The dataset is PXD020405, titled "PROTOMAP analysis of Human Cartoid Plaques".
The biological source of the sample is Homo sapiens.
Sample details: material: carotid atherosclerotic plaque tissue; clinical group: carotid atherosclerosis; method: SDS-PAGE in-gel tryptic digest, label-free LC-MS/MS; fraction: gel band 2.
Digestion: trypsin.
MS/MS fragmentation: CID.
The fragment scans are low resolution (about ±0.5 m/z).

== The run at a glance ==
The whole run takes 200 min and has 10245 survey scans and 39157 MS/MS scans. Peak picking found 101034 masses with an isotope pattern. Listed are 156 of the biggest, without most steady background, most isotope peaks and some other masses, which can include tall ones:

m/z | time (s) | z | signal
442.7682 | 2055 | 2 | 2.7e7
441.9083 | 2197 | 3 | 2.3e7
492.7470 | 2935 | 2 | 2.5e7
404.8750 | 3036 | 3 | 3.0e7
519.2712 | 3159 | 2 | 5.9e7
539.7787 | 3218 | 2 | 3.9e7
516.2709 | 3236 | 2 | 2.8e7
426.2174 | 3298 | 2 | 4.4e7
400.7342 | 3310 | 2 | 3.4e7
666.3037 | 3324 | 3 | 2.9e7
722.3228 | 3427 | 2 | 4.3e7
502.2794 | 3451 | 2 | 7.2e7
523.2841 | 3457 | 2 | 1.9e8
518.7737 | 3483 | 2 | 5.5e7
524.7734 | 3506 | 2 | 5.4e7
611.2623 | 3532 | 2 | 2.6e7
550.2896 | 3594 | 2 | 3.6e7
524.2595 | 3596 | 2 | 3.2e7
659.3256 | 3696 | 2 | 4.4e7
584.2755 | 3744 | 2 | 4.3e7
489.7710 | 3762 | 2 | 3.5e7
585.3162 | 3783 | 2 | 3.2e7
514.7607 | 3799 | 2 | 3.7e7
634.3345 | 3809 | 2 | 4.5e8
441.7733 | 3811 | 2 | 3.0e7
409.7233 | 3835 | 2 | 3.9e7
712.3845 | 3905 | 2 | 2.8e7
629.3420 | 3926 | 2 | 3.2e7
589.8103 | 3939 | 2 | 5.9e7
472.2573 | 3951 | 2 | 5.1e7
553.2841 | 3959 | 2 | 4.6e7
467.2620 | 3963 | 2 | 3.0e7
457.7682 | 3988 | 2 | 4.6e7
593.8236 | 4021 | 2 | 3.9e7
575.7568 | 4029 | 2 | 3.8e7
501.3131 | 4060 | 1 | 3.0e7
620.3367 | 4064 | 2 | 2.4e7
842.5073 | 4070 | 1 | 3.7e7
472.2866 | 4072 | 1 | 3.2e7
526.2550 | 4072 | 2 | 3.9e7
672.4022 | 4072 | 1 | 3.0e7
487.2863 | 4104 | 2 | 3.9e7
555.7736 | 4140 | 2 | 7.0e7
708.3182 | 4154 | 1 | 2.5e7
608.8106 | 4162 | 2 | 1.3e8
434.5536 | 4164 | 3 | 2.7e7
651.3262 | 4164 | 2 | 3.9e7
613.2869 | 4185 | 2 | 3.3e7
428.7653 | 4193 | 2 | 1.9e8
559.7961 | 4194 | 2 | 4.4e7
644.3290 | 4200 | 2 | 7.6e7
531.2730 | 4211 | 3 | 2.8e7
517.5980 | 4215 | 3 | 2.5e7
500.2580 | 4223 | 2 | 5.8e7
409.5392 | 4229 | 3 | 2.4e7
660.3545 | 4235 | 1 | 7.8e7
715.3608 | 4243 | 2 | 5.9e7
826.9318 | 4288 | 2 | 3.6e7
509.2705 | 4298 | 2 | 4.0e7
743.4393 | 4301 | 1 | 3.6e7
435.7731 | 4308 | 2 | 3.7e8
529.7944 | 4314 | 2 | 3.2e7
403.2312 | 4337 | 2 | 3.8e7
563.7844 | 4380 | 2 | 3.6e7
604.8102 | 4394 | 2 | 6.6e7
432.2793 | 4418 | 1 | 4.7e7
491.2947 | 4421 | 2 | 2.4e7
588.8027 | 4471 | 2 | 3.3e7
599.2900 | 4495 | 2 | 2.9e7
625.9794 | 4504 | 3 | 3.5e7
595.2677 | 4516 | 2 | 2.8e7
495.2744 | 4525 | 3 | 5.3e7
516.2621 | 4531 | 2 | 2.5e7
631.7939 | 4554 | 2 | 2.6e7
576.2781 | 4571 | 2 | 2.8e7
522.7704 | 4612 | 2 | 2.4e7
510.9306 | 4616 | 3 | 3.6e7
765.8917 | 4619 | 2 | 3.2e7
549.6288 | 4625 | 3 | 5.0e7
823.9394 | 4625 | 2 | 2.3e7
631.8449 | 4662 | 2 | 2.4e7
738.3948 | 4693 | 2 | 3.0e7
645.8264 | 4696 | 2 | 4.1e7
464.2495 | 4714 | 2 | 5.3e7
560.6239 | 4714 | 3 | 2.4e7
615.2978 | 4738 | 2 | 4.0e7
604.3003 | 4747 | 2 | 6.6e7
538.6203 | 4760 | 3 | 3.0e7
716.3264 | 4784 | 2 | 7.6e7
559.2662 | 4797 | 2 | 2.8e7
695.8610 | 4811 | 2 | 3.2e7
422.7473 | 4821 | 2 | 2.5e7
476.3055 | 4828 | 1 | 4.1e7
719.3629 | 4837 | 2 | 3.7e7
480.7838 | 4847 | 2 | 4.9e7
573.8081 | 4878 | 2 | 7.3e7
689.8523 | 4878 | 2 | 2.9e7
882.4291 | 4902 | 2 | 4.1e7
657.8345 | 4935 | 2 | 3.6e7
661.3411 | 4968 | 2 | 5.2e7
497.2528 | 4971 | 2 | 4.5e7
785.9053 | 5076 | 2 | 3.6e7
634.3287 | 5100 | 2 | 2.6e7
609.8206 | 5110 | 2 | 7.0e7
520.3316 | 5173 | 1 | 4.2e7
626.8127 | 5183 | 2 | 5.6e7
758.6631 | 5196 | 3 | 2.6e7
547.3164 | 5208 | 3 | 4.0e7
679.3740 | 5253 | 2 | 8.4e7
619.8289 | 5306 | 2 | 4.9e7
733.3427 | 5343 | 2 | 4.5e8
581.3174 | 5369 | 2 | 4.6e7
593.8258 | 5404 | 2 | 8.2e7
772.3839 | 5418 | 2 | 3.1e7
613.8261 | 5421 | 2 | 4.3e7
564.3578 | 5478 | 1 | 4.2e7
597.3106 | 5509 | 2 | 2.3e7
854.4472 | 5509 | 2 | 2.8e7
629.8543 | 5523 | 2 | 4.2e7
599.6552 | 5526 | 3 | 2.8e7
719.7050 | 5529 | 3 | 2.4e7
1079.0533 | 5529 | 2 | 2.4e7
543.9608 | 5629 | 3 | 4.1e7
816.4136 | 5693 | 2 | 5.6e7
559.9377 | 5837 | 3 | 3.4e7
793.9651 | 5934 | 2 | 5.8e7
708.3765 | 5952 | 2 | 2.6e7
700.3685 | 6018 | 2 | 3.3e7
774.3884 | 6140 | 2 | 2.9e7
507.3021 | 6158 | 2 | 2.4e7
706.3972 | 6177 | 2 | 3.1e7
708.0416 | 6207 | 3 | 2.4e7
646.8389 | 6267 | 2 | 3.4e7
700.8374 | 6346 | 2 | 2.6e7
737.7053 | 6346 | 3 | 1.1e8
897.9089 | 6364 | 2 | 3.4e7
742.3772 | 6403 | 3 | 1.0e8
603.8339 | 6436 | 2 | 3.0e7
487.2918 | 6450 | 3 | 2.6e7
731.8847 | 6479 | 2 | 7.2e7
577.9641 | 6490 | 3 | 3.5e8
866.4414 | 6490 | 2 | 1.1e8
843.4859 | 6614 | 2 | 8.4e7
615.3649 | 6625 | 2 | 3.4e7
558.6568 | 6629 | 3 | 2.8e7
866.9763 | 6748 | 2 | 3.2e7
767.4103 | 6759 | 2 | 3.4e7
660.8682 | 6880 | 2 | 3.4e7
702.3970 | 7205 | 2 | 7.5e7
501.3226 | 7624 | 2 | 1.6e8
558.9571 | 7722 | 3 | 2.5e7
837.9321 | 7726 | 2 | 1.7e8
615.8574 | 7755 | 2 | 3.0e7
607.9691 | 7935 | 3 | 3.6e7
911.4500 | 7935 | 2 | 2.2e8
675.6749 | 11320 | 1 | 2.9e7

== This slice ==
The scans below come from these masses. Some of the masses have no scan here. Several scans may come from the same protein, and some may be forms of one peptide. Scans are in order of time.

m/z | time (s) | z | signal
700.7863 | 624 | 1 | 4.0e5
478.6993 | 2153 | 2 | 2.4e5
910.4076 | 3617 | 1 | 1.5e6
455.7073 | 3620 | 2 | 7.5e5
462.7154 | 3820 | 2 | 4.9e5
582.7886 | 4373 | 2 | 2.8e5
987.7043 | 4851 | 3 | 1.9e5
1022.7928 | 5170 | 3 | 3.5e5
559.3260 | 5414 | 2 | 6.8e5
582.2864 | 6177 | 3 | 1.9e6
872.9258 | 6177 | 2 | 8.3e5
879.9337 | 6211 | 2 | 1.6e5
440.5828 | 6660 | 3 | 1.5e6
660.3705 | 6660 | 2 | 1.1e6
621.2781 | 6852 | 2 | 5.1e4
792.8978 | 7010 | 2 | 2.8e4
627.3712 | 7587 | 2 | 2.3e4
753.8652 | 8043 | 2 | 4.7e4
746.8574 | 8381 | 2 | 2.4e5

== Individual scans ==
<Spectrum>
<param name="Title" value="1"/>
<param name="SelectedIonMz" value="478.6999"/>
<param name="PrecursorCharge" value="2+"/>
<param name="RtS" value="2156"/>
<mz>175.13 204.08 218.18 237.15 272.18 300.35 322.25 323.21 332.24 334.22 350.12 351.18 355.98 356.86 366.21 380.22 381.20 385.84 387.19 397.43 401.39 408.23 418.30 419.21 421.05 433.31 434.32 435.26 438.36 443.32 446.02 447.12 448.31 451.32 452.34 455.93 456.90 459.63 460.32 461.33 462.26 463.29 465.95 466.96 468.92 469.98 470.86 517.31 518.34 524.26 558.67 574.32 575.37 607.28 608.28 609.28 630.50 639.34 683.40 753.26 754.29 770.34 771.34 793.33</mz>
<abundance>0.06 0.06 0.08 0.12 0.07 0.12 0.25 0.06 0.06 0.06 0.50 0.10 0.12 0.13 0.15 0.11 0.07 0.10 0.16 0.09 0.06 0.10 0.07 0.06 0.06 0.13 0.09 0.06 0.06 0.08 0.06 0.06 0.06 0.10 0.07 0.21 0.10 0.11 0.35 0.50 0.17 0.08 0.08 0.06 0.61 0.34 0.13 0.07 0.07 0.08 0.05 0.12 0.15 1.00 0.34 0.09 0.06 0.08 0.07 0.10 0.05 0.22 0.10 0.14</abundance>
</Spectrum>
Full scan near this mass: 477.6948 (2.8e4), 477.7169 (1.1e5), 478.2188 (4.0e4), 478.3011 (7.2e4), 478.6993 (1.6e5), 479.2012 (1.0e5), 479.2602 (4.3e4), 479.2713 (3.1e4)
Peptide: YWC(pam)NDGK
Confidence: 90%
Fragment annotation:
607.28: y5
350.12: b2
608.28: y5 13C
322.25: a2
793.33: y6
433.31: y4
351.18: b2 13C
753.26: b5
397.43: y6++
524.26: b3
204.08: y2
332.24: b2-H2O
754.29: b5 13C

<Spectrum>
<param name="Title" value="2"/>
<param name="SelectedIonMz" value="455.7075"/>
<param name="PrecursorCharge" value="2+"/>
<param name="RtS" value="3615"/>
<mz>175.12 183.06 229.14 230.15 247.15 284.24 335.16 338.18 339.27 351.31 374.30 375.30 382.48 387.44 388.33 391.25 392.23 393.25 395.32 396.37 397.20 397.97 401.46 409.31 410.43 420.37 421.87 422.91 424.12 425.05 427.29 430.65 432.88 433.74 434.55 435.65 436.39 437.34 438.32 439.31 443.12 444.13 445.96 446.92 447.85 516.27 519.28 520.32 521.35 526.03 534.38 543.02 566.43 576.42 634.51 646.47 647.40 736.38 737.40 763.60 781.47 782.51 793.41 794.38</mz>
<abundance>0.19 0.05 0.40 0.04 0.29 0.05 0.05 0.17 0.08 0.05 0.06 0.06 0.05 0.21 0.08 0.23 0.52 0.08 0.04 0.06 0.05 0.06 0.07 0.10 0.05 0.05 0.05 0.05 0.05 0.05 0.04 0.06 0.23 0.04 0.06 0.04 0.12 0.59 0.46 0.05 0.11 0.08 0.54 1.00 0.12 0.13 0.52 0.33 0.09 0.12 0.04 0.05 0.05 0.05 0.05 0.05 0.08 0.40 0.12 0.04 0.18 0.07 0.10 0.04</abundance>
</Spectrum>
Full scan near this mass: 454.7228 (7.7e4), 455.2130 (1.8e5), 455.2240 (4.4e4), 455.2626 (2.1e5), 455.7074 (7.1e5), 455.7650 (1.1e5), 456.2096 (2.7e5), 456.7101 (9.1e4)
Peptide: QYVQGC(cam)GV
Confidence: 99%
Fragment annotation:
446.92: parent-H2O++
519.28: b4
392.23: y4
736.38: b6
520.32: y5
391.25: b3
175.12: y2
737.40: b6 13C
793.41: b7
521.35: y5 13C
393.25: y4 13C
335.16: y3
576.42: b5
794.38: b7 13C

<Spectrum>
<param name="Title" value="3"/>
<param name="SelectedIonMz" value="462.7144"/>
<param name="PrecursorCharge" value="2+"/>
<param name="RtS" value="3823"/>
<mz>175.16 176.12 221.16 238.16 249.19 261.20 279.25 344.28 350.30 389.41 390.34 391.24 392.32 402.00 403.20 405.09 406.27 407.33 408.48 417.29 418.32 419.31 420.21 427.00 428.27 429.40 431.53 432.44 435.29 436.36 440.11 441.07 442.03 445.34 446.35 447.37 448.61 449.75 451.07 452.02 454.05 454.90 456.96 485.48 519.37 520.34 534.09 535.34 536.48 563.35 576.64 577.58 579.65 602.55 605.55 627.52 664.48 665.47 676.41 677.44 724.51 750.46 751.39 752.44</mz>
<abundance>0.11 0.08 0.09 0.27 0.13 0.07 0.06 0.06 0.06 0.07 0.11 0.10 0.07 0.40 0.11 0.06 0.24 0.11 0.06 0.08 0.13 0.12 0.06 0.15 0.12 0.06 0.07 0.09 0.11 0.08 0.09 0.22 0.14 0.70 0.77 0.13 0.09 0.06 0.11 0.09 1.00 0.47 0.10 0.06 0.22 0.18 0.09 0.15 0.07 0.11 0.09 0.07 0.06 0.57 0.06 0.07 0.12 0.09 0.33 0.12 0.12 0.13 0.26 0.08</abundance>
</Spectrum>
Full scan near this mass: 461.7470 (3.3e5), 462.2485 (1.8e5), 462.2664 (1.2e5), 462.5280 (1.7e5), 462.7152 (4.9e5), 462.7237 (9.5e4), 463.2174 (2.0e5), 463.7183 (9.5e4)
Peptide: none found

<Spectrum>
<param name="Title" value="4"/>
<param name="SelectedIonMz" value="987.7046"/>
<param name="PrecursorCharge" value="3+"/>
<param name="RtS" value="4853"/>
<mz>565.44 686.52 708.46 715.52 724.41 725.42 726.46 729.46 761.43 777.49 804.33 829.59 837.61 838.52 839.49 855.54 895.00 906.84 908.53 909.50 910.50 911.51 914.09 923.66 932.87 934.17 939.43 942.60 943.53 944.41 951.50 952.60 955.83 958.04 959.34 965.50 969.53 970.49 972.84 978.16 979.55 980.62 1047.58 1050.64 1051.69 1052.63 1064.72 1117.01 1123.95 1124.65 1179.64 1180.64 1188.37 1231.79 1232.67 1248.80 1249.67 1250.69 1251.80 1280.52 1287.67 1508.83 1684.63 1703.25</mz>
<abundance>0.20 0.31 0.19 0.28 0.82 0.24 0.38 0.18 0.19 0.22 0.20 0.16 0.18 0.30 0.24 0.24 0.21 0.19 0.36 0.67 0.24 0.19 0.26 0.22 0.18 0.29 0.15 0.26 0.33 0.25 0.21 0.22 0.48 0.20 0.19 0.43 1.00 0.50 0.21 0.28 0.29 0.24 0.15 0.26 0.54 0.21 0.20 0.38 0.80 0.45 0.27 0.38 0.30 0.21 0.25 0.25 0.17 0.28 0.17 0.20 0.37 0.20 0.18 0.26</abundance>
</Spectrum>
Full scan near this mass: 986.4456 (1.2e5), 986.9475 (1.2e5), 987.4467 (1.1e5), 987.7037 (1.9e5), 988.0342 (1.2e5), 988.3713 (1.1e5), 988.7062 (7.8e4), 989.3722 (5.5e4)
Peptide: no peptide assigned

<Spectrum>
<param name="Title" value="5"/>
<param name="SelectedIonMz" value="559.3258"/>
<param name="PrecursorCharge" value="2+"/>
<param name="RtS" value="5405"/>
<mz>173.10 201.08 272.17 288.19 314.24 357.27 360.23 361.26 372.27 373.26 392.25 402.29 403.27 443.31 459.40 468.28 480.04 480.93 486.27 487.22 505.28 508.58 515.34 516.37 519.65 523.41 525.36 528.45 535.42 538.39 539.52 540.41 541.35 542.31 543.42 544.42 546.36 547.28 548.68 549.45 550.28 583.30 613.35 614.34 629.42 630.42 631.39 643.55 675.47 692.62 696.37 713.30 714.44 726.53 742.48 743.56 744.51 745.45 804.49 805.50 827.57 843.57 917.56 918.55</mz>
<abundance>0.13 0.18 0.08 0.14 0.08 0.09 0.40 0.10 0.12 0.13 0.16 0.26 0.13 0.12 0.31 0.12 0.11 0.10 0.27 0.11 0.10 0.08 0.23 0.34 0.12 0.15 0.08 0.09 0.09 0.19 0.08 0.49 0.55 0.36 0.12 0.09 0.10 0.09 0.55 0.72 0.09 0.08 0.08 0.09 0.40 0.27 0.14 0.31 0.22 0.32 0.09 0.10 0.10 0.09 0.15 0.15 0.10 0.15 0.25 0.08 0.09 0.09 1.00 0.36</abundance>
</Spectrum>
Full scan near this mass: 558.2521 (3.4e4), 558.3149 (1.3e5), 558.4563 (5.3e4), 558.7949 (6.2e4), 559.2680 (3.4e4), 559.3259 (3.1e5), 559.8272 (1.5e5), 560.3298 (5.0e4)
Peptide: TVLELGITGSK
Confidence: 99%
Fragment annotation:
917.56: y9
918.55: y9 13C
459.40: y9++
804.49: y8
675.47: y7
538.39: b5-H2O
201.08: b2
392.25: y4
173.10: a2
443.31: b4
505.28: y5
827.57: b8
726.53: b7
539.52: b5-H2O 13C
805.50: y8 13C
314.24: b3
613.35: b6

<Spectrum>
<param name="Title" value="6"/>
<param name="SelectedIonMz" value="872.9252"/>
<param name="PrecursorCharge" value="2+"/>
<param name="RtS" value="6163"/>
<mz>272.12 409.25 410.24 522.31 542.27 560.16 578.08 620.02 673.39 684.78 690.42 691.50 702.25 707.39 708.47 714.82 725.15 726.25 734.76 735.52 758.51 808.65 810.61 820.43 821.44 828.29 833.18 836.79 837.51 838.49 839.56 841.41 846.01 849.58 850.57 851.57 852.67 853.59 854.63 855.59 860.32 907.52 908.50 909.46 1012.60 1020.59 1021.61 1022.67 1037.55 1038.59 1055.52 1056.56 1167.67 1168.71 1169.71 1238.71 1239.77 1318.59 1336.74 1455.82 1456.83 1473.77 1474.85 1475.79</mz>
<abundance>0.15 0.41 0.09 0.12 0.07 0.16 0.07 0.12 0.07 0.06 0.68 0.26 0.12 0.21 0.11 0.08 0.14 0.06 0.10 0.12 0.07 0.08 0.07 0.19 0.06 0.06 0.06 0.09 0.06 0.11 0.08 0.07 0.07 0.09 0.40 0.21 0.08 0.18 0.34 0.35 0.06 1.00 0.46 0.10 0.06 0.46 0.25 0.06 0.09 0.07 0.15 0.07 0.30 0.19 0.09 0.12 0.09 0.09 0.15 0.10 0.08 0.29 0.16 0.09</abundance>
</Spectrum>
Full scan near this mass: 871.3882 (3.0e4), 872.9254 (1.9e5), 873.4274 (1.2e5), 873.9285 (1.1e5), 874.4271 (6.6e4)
Peptide: EFTEAFLGC(cam)PAIHPR
Confidence: 99%
Fragment annotation:
907.52: y8
690.42: y6
908.50: y8 13C
1020.59: y9
409.25: y3
850.57: y7
1167.67: y10
1473.77: b13
691.50: y6 13C
1021.61: y9 13C
851.57: y7 13C
707.39: b6-H2O
820.43: b7-H2O
1168.71: y10 13C
1474.85: b13 13C
560.16: b5-H2O
1055.52: b9
272.12: y2
1336.74: b12
1238.71: y11
522.31: y4
620.02: y11++
708.47: b6-H2O 13C
838.49: b7
1455.82: b13-H2O
1239.77: y11 13C
1037.55: b9-H2O
410.24: y3 13C
1318.59: b12-H2O
808.65: y14++
1456.83: b13-H2O 13C
673.39: y6-NH3
1056.56: b9 13C
1038.59: b9-H2O 13C

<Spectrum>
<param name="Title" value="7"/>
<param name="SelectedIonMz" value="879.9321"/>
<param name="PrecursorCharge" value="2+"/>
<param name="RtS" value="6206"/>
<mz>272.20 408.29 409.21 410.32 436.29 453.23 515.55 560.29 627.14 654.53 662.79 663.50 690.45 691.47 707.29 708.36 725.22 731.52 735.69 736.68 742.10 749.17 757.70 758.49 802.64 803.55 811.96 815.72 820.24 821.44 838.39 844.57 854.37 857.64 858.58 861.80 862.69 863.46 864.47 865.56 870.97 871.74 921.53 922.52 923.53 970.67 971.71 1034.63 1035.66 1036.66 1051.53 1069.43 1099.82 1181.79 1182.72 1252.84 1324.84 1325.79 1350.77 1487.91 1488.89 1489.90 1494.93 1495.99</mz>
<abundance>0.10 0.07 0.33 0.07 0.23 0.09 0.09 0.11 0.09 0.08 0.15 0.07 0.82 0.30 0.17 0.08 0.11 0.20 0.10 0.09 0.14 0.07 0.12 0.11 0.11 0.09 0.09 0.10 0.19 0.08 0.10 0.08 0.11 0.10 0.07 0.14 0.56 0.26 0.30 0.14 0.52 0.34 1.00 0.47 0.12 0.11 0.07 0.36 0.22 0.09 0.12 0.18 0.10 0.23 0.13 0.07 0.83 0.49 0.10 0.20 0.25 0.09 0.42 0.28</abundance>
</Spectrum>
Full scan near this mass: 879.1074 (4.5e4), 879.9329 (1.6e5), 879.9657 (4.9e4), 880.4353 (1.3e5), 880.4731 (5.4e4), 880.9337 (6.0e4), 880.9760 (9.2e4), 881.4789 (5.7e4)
Relative to scan 6, the neutral mass is about 14.01 Da heavier. Shared peaks include scan 6's b7, y2, y3 and y6. Shifted by that mass: scan 6's b9 to 1069.43, b12 to 1350.77, y7 to 864.47, y8 to 921.53, y9 to 1034.63.
Peptide: EFTEAFLGC(pam)PAIHPR
Confidence: 90%
Fragment annotation:
921.53: y8
690.45: y6
870.97: parent-H2O++
922.52: y8 13C
1034.63: y9
409.21: y3
864.47: y7
691.47: y6 13C
1181.79: y10
1035.66: y9 13C
1069.43: b9
707.29: b6-H2O
742.10: y13++
865.56: y7 13C
1182.72: y10 13C
1051.53: b9-H2O
560.29: b5-H2O
725.22: b6
838.39: b7
815.72: y14++
272.20: y2
1350.77: b12
627.14: y11++
708.36: b6-H2O 13C
410.32: y3 13C
1252.84: y11

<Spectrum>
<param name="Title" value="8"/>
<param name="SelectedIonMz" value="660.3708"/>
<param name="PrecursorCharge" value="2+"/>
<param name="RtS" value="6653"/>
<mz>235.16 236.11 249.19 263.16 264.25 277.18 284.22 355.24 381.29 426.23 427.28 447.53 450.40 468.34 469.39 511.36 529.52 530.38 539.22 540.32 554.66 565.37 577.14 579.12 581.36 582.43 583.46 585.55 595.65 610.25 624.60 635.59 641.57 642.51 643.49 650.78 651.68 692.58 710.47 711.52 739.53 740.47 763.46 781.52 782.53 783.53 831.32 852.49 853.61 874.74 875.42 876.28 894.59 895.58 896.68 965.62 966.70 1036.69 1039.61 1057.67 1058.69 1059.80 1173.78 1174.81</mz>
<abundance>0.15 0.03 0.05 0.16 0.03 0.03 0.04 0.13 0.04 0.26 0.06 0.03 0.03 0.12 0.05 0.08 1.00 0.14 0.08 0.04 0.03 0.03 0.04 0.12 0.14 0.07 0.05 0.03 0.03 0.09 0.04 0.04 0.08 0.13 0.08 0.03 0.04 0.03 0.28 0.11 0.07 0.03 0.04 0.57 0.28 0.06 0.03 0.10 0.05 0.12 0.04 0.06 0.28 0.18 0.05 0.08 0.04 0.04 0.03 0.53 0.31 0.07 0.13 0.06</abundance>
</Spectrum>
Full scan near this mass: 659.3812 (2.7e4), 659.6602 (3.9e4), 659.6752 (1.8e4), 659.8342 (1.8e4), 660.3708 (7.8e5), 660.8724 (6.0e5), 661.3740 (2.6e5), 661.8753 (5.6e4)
Peptide: YVYIAELLAHK
Confidence: 99%
Fragment annotation:
529.52: y9++
781.52: y7
1057.67: y9
1058.69: y9 13C
710.47: y6
782.53: y7 13C
894.59: y8
426.23: b3
895.58: y8 13C
263.16: b2
235.16: a2
581.36: y5
355.24: y3
1173.78: b10
468.34: y4
579.12: y10++
711.52: y6 13C
852.49: b7
610.25: b5
965.62: b8
539.22: b4
511.36: a4
739.53: b6
1174.81: b10 13C
427.28: b3 13C
469.39: y4 13C
853.61: b7 13C
966.70: b8 13C
763.46: y7-H2O
1036.69: b9
540.32: b4 13C
284.22: y2
1039.61: y9-H2O
740.47: b6 13C
450.40: y4-H2O

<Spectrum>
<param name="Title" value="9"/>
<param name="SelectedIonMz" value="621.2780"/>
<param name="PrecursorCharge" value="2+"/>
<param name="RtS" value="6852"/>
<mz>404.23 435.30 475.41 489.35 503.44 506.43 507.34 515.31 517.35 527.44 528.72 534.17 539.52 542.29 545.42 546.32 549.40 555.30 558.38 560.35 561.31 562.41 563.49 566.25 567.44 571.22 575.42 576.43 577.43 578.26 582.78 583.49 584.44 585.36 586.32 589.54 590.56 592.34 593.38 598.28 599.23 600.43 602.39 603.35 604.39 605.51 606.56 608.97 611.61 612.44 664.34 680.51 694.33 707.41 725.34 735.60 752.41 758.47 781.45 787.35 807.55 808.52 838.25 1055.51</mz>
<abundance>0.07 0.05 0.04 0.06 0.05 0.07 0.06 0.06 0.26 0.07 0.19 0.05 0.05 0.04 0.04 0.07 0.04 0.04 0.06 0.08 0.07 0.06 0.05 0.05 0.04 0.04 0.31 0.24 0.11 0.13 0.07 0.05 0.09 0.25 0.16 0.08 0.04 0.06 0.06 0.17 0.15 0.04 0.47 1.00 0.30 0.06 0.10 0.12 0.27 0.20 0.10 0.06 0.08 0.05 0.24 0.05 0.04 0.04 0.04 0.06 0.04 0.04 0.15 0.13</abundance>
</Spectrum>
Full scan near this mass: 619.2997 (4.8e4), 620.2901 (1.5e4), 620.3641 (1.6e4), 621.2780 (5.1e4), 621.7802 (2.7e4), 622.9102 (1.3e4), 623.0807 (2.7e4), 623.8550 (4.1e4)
Against scan 6, this peptide measures about 503.29 Da lighter. Shared peaks include scan 6's b9. Moved by the same mass: that scan's y8 to 404.23 (y4 here), y9 to 517.35 (y5 here), y10 to 664.34 (y6 here).
Peptide: EFTEAFLGC(cam)PA
Confidence: 99%
Fragment annotation:
517.35: y5
725.34: b6
1055.51: b9
578.26: b5
664.34: y6
560.35: b5-H2O
404.23: y4
707.41: b6-H2O

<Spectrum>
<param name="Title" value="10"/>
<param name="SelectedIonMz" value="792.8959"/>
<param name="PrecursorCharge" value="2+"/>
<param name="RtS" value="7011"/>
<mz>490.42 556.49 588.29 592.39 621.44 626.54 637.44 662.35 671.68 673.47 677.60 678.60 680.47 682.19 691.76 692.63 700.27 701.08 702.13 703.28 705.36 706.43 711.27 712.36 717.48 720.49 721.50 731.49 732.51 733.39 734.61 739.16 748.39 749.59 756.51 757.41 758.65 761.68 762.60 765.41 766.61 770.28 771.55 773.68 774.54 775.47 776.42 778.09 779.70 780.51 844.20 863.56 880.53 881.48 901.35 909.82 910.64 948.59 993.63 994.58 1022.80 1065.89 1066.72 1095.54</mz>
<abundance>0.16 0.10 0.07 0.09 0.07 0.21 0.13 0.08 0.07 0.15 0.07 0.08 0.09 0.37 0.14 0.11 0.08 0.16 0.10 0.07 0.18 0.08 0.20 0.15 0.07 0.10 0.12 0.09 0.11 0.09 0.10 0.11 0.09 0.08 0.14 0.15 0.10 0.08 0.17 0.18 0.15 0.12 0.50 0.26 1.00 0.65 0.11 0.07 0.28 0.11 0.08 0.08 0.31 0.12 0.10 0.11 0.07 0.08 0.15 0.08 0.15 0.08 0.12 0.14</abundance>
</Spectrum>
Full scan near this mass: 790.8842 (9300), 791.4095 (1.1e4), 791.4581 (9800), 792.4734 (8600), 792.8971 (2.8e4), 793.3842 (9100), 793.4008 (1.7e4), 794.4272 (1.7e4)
Peptide: AIEDYINEFSVR(cit)K
Confidence: 75%
Fragment annotation:
880.53: y7
705.36: b6
490.42: y4
701.08: y11++
993.63: y8
757.41: y12++
1095.54: b9
637.44: y5
881.48: y7 13C
592.39: b5
994.58: y8 13C
948.59: b8
863.56: y7-NH3
706.43: b6 13C

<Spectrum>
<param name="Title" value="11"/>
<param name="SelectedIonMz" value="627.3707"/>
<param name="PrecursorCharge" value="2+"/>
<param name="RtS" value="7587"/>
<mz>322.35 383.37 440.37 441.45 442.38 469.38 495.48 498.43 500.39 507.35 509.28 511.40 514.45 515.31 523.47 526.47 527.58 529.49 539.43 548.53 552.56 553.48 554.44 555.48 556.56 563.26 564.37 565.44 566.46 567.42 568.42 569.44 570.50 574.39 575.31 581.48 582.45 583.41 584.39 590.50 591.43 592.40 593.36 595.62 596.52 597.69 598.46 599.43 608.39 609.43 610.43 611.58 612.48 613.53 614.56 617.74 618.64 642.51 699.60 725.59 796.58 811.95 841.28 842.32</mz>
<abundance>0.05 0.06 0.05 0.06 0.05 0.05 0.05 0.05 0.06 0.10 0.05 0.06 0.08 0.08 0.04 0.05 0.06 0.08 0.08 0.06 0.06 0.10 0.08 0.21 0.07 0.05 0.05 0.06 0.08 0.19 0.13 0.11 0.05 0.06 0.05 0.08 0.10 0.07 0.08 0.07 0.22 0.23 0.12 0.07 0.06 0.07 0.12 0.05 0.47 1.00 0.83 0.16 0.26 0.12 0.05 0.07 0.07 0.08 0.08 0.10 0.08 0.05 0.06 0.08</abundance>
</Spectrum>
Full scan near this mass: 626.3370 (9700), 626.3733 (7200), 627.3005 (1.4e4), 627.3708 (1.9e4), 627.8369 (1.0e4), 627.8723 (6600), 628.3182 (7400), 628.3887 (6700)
Peptide: none found

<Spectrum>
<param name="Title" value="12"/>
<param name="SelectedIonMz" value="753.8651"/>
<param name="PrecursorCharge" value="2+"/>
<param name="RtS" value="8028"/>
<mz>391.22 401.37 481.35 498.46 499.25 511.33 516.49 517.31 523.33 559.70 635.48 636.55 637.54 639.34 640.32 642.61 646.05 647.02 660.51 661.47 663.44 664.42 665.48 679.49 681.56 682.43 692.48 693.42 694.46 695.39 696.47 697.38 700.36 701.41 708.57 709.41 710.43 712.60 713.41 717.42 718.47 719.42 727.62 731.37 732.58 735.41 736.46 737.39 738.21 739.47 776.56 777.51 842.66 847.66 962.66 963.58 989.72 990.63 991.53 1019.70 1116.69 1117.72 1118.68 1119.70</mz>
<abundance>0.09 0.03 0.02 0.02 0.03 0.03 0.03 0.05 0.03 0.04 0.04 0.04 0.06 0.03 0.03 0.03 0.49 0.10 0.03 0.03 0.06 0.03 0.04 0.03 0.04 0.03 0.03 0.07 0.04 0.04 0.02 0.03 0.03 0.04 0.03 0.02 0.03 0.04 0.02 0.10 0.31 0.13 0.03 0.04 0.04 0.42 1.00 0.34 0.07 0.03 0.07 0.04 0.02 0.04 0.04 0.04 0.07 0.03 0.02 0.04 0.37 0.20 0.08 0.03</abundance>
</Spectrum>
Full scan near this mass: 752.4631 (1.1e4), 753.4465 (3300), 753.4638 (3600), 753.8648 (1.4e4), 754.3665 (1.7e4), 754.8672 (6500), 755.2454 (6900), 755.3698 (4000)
Peptide: TDC(pam)PGDALFDLLR
Confidence: 75%
Fragment annotation:
646.05: y11++
1116.69: y10
1117.72: y10 13C
391.22: b3
776.56: y6
663.44: y5
517.31: a5
847.66: y7
777.51: y6 13C
1019.70: y9
731.37: b7
962.66: y8
516.49: y4
664.42: y5 13C
401.37: y3
991.53: b9
498.46: y4-H2O

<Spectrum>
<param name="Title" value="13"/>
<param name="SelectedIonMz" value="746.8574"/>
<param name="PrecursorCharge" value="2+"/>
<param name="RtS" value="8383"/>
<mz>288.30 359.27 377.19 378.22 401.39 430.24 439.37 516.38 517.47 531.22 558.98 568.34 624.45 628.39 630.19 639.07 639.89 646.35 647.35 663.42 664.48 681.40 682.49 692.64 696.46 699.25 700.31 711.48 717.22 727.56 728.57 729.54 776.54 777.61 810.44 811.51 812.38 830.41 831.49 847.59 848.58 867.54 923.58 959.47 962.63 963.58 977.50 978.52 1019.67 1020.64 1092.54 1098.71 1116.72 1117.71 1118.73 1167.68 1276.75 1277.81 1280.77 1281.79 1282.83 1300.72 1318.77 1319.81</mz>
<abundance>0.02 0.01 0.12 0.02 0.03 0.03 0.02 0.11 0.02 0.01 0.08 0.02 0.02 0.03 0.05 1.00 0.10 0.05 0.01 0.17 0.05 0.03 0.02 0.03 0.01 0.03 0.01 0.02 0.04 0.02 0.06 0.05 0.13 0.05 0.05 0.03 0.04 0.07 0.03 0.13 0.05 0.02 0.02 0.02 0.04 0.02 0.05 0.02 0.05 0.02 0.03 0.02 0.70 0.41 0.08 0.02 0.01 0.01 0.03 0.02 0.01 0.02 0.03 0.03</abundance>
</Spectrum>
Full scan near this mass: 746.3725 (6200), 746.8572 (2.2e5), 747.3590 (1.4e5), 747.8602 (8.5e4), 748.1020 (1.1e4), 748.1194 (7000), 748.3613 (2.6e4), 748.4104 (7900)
Peptide: TDC(cam)PGDALFDLLR
Confidence: 99%
Fragment annotation:
639.07: y11++
1116.72: y10
1117.71: y10 13C
663.42: y5
776.54: y6
847.59: y7
377.19: b3
516.38: y4
558.98: y10++
830.41: b8
664.48: y5 13C
1019.67: y9
977.50: b9
777.61: y6 13C
848.58: y7 13C
717.22: b7
962.63: y8
812.38: b8-H2O
628.39: b6-H2O
401.39: y3
1318.77: b12
699.25: b7-H2O
831.49: b8 13C
1092.54: b10
1319.81: b12 13C
1300.72: b12-H2O
378.22: b3 13C
288.30: y2
1098.71: y10-H2O
978.52: b9 13C
1020.64: y9 13C
959.47: b9-H2O
963.58: y8 13C
517.47: y4 13C
700.31: b7-H2O 13C
531.22: b5

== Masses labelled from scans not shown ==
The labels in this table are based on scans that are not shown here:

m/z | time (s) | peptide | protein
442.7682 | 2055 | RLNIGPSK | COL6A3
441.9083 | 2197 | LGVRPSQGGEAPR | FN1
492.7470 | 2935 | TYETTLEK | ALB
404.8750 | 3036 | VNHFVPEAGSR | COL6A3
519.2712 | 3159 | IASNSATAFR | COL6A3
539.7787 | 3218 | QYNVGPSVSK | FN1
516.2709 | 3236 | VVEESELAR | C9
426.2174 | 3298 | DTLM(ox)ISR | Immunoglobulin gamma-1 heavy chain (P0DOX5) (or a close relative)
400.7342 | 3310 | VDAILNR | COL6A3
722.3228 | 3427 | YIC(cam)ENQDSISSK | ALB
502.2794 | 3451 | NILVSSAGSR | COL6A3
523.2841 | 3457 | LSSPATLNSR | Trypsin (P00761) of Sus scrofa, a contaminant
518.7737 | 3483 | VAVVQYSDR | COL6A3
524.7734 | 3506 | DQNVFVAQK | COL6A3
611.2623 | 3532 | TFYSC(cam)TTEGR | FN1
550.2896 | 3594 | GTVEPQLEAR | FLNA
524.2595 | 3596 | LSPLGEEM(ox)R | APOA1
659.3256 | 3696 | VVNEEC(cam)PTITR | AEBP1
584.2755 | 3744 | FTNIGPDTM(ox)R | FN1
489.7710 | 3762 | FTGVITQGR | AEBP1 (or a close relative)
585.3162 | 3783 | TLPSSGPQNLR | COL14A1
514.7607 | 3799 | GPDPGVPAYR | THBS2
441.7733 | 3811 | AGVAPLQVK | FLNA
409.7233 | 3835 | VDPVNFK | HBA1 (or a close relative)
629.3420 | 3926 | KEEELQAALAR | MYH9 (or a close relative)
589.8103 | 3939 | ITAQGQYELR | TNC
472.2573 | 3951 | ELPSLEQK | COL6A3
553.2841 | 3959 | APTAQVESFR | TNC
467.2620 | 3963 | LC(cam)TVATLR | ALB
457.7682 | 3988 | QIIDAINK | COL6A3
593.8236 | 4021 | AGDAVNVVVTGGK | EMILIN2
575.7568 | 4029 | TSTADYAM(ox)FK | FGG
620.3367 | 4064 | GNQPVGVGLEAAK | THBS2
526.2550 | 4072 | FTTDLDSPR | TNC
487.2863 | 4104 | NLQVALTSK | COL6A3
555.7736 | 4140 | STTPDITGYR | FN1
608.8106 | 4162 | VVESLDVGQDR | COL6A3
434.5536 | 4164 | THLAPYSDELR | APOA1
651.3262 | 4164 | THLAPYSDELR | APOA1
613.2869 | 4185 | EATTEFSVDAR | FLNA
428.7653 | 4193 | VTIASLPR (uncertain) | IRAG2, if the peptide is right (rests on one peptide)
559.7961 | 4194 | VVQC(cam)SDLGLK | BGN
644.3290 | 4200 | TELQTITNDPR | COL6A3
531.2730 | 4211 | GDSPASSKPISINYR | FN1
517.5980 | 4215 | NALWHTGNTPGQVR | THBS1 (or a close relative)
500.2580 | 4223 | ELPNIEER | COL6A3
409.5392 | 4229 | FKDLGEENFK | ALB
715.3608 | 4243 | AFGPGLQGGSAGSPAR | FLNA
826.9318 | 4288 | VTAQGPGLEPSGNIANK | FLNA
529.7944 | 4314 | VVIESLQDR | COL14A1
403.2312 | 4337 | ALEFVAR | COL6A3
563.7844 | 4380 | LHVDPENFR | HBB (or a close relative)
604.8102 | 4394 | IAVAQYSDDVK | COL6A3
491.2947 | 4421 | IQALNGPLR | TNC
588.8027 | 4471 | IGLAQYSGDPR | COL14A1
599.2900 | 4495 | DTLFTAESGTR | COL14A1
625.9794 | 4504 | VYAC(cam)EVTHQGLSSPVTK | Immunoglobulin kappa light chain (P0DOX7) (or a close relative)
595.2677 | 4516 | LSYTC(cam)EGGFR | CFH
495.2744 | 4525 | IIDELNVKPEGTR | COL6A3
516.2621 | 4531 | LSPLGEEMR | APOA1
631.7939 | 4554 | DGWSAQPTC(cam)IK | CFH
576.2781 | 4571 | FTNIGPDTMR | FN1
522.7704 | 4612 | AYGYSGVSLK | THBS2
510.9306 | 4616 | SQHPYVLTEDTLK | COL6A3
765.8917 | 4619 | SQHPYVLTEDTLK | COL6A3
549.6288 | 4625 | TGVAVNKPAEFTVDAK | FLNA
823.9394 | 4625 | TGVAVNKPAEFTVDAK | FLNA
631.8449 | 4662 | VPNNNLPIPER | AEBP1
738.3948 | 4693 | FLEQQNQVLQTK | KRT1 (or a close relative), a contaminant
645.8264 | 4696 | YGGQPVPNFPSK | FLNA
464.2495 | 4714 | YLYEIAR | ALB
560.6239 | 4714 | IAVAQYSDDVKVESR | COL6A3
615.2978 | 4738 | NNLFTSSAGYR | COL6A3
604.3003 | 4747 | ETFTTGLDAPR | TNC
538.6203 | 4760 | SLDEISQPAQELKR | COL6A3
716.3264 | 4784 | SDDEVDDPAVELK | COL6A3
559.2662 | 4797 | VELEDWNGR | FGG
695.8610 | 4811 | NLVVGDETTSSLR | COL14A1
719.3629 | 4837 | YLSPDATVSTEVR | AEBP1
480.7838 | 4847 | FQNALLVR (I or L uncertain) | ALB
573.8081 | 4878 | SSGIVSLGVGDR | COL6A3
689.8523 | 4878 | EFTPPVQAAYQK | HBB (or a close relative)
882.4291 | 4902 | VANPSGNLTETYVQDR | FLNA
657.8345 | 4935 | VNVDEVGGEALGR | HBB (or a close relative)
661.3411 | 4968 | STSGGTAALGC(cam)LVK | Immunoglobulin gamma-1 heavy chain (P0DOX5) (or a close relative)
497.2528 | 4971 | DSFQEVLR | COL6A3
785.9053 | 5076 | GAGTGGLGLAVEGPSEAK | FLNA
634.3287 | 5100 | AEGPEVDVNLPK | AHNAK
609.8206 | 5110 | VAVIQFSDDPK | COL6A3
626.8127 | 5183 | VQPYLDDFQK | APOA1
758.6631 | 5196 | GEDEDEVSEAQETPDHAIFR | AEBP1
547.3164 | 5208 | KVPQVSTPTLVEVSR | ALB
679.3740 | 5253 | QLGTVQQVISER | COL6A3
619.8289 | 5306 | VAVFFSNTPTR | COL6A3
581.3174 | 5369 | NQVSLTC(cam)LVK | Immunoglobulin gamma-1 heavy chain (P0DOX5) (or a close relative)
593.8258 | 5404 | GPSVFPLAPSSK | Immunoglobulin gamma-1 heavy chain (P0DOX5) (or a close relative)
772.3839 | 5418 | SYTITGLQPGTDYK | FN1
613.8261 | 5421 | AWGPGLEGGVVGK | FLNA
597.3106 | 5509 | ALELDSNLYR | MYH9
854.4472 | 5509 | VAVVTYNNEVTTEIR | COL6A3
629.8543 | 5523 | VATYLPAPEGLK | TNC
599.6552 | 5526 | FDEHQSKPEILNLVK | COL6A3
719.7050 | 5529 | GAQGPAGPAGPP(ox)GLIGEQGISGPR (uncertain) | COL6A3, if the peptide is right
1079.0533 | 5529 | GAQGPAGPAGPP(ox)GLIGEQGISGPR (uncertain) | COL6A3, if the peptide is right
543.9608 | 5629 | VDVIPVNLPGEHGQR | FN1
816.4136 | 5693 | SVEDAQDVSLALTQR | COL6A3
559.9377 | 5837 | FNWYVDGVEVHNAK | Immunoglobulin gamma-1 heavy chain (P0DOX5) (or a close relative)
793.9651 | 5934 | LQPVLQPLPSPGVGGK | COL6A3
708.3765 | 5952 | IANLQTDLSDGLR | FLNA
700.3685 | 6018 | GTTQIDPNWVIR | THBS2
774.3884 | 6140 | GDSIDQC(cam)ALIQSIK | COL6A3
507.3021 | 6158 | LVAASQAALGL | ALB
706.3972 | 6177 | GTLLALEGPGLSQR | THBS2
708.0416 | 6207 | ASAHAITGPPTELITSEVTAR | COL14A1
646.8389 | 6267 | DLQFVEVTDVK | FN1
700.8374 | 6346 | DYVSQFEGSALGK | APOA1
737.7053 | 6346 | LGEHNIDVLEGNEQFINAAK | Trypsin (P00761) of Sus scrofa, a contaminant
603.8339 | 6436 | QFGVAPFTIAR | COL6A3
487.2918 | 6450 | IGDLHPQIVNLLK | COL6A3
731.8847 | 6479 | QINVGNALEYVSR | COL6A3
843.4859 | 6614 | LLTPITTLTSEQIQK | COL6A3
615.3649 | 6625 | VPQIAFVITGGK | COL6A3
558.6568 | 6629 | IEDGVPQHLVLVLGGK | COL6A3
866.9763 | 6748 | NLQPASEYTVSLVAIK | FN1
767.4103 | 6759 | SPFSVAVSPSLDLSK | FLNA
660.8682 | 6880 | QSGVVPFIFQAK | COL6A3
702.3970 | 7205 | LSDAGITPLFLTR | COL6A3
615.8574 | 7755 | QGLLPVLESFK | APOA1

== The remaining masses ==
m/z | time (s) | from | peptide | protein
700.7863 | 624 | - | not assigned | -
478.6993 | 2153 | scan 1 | YWC(pam)NDGK | LYZ
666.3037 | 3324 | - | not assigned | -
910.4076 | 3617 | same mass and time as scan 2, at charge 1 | QYVQGC(cam)GV | LYZ
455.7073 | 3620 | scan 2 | QYVQGC(cam)GV | LYZ
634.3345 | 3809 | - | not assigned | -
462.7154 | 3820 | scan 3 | not assigned | -
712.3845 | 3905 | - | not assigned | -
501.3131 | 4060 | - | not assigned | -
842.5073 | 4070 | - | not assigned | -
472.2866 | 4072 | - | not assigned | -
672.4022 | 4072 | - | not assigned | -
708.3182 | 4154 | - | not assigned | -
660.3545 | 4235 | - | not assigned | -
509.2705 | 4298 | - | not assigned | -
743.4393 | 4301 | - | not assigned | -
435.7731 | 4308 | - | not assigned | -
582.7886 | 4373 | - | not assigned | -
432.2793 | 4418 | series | likely a PEG-type polymer or detergent, in a series with steps of C2H4O | -
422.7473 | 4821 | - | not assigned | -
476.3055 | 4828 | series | likely a PEG-type polymer or detergent, in a series with steps of C2H4O | -
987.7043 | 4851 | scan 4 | not assigned | -
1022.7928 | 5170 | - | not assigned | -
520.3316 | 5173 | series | likely a PEG-type polymer or detergent, in a series with steps of C2H4O | -
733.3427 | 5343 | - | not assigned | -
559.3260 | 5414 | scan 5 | TVLELGITGSK | PON1
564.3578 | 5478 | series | likely a PEG-type polymer or detergent, in a series with steps of C2H4O | -
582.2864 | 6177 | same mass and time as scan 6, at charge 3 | EFTEAFLGC(cam)PAIHPR | PGLYRP2
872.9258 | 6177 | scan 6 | EFTEAFLGC(cam)PAIHPR | PGLYRP2
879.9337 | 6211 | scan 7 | EFTEAFLGC(pam)PAIHPR | PGLYRP2
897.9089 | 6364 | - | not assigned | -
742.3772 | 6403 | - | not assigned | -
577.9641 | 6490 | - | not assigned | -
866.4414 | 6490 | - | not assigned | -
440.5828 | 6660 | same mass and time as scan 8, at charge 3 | YVYIAELLAHK | PON1
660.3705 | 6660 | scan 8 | YVYIAELLAHK | PON1
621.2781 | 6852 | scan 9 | EFTEAFLGC(cam)PA | PGLYRP2
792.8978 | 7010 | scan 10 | AIEDYINEFSVR(cit)K (uncertain) | C9, if the peptide is right
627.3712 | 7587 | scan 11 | not assigned | -
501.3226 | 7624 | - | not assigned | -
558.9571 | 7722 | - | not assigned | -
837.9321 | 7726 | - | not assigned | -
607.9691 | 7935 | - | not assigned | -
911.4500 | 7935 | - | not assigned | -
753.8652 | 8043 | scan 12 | TDC(pam)PGDALFDLLR (uncertain) | PGLYRP2, if the peptide is right
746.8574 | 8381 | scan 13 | TDC(cam)PGDALFDLLR | PGLYRP2
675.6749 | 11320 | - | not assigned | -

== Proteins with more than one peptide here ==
- Scans 1 and 2: 2 peptides of Lysozyme C (LYZ, P61626). These scans cover residues 81-87 and 141-148 of its 148 residues.
- Scans 5 and 8: 2 peptides of Serum paraoxonase/arylesterase 1 (PON1, P27169). These scans cover residues 96-106 and 234-244 of its 355 residues.
- Scans 6, 7, 9 and 13: 3 peptides of N-acetylmuramoyl-L-alanine amidase (PGLYRP2, Q96PD5). These scans cover residues 371-385 and 528-540 of its 576 residues. Scan 12 may belong here too.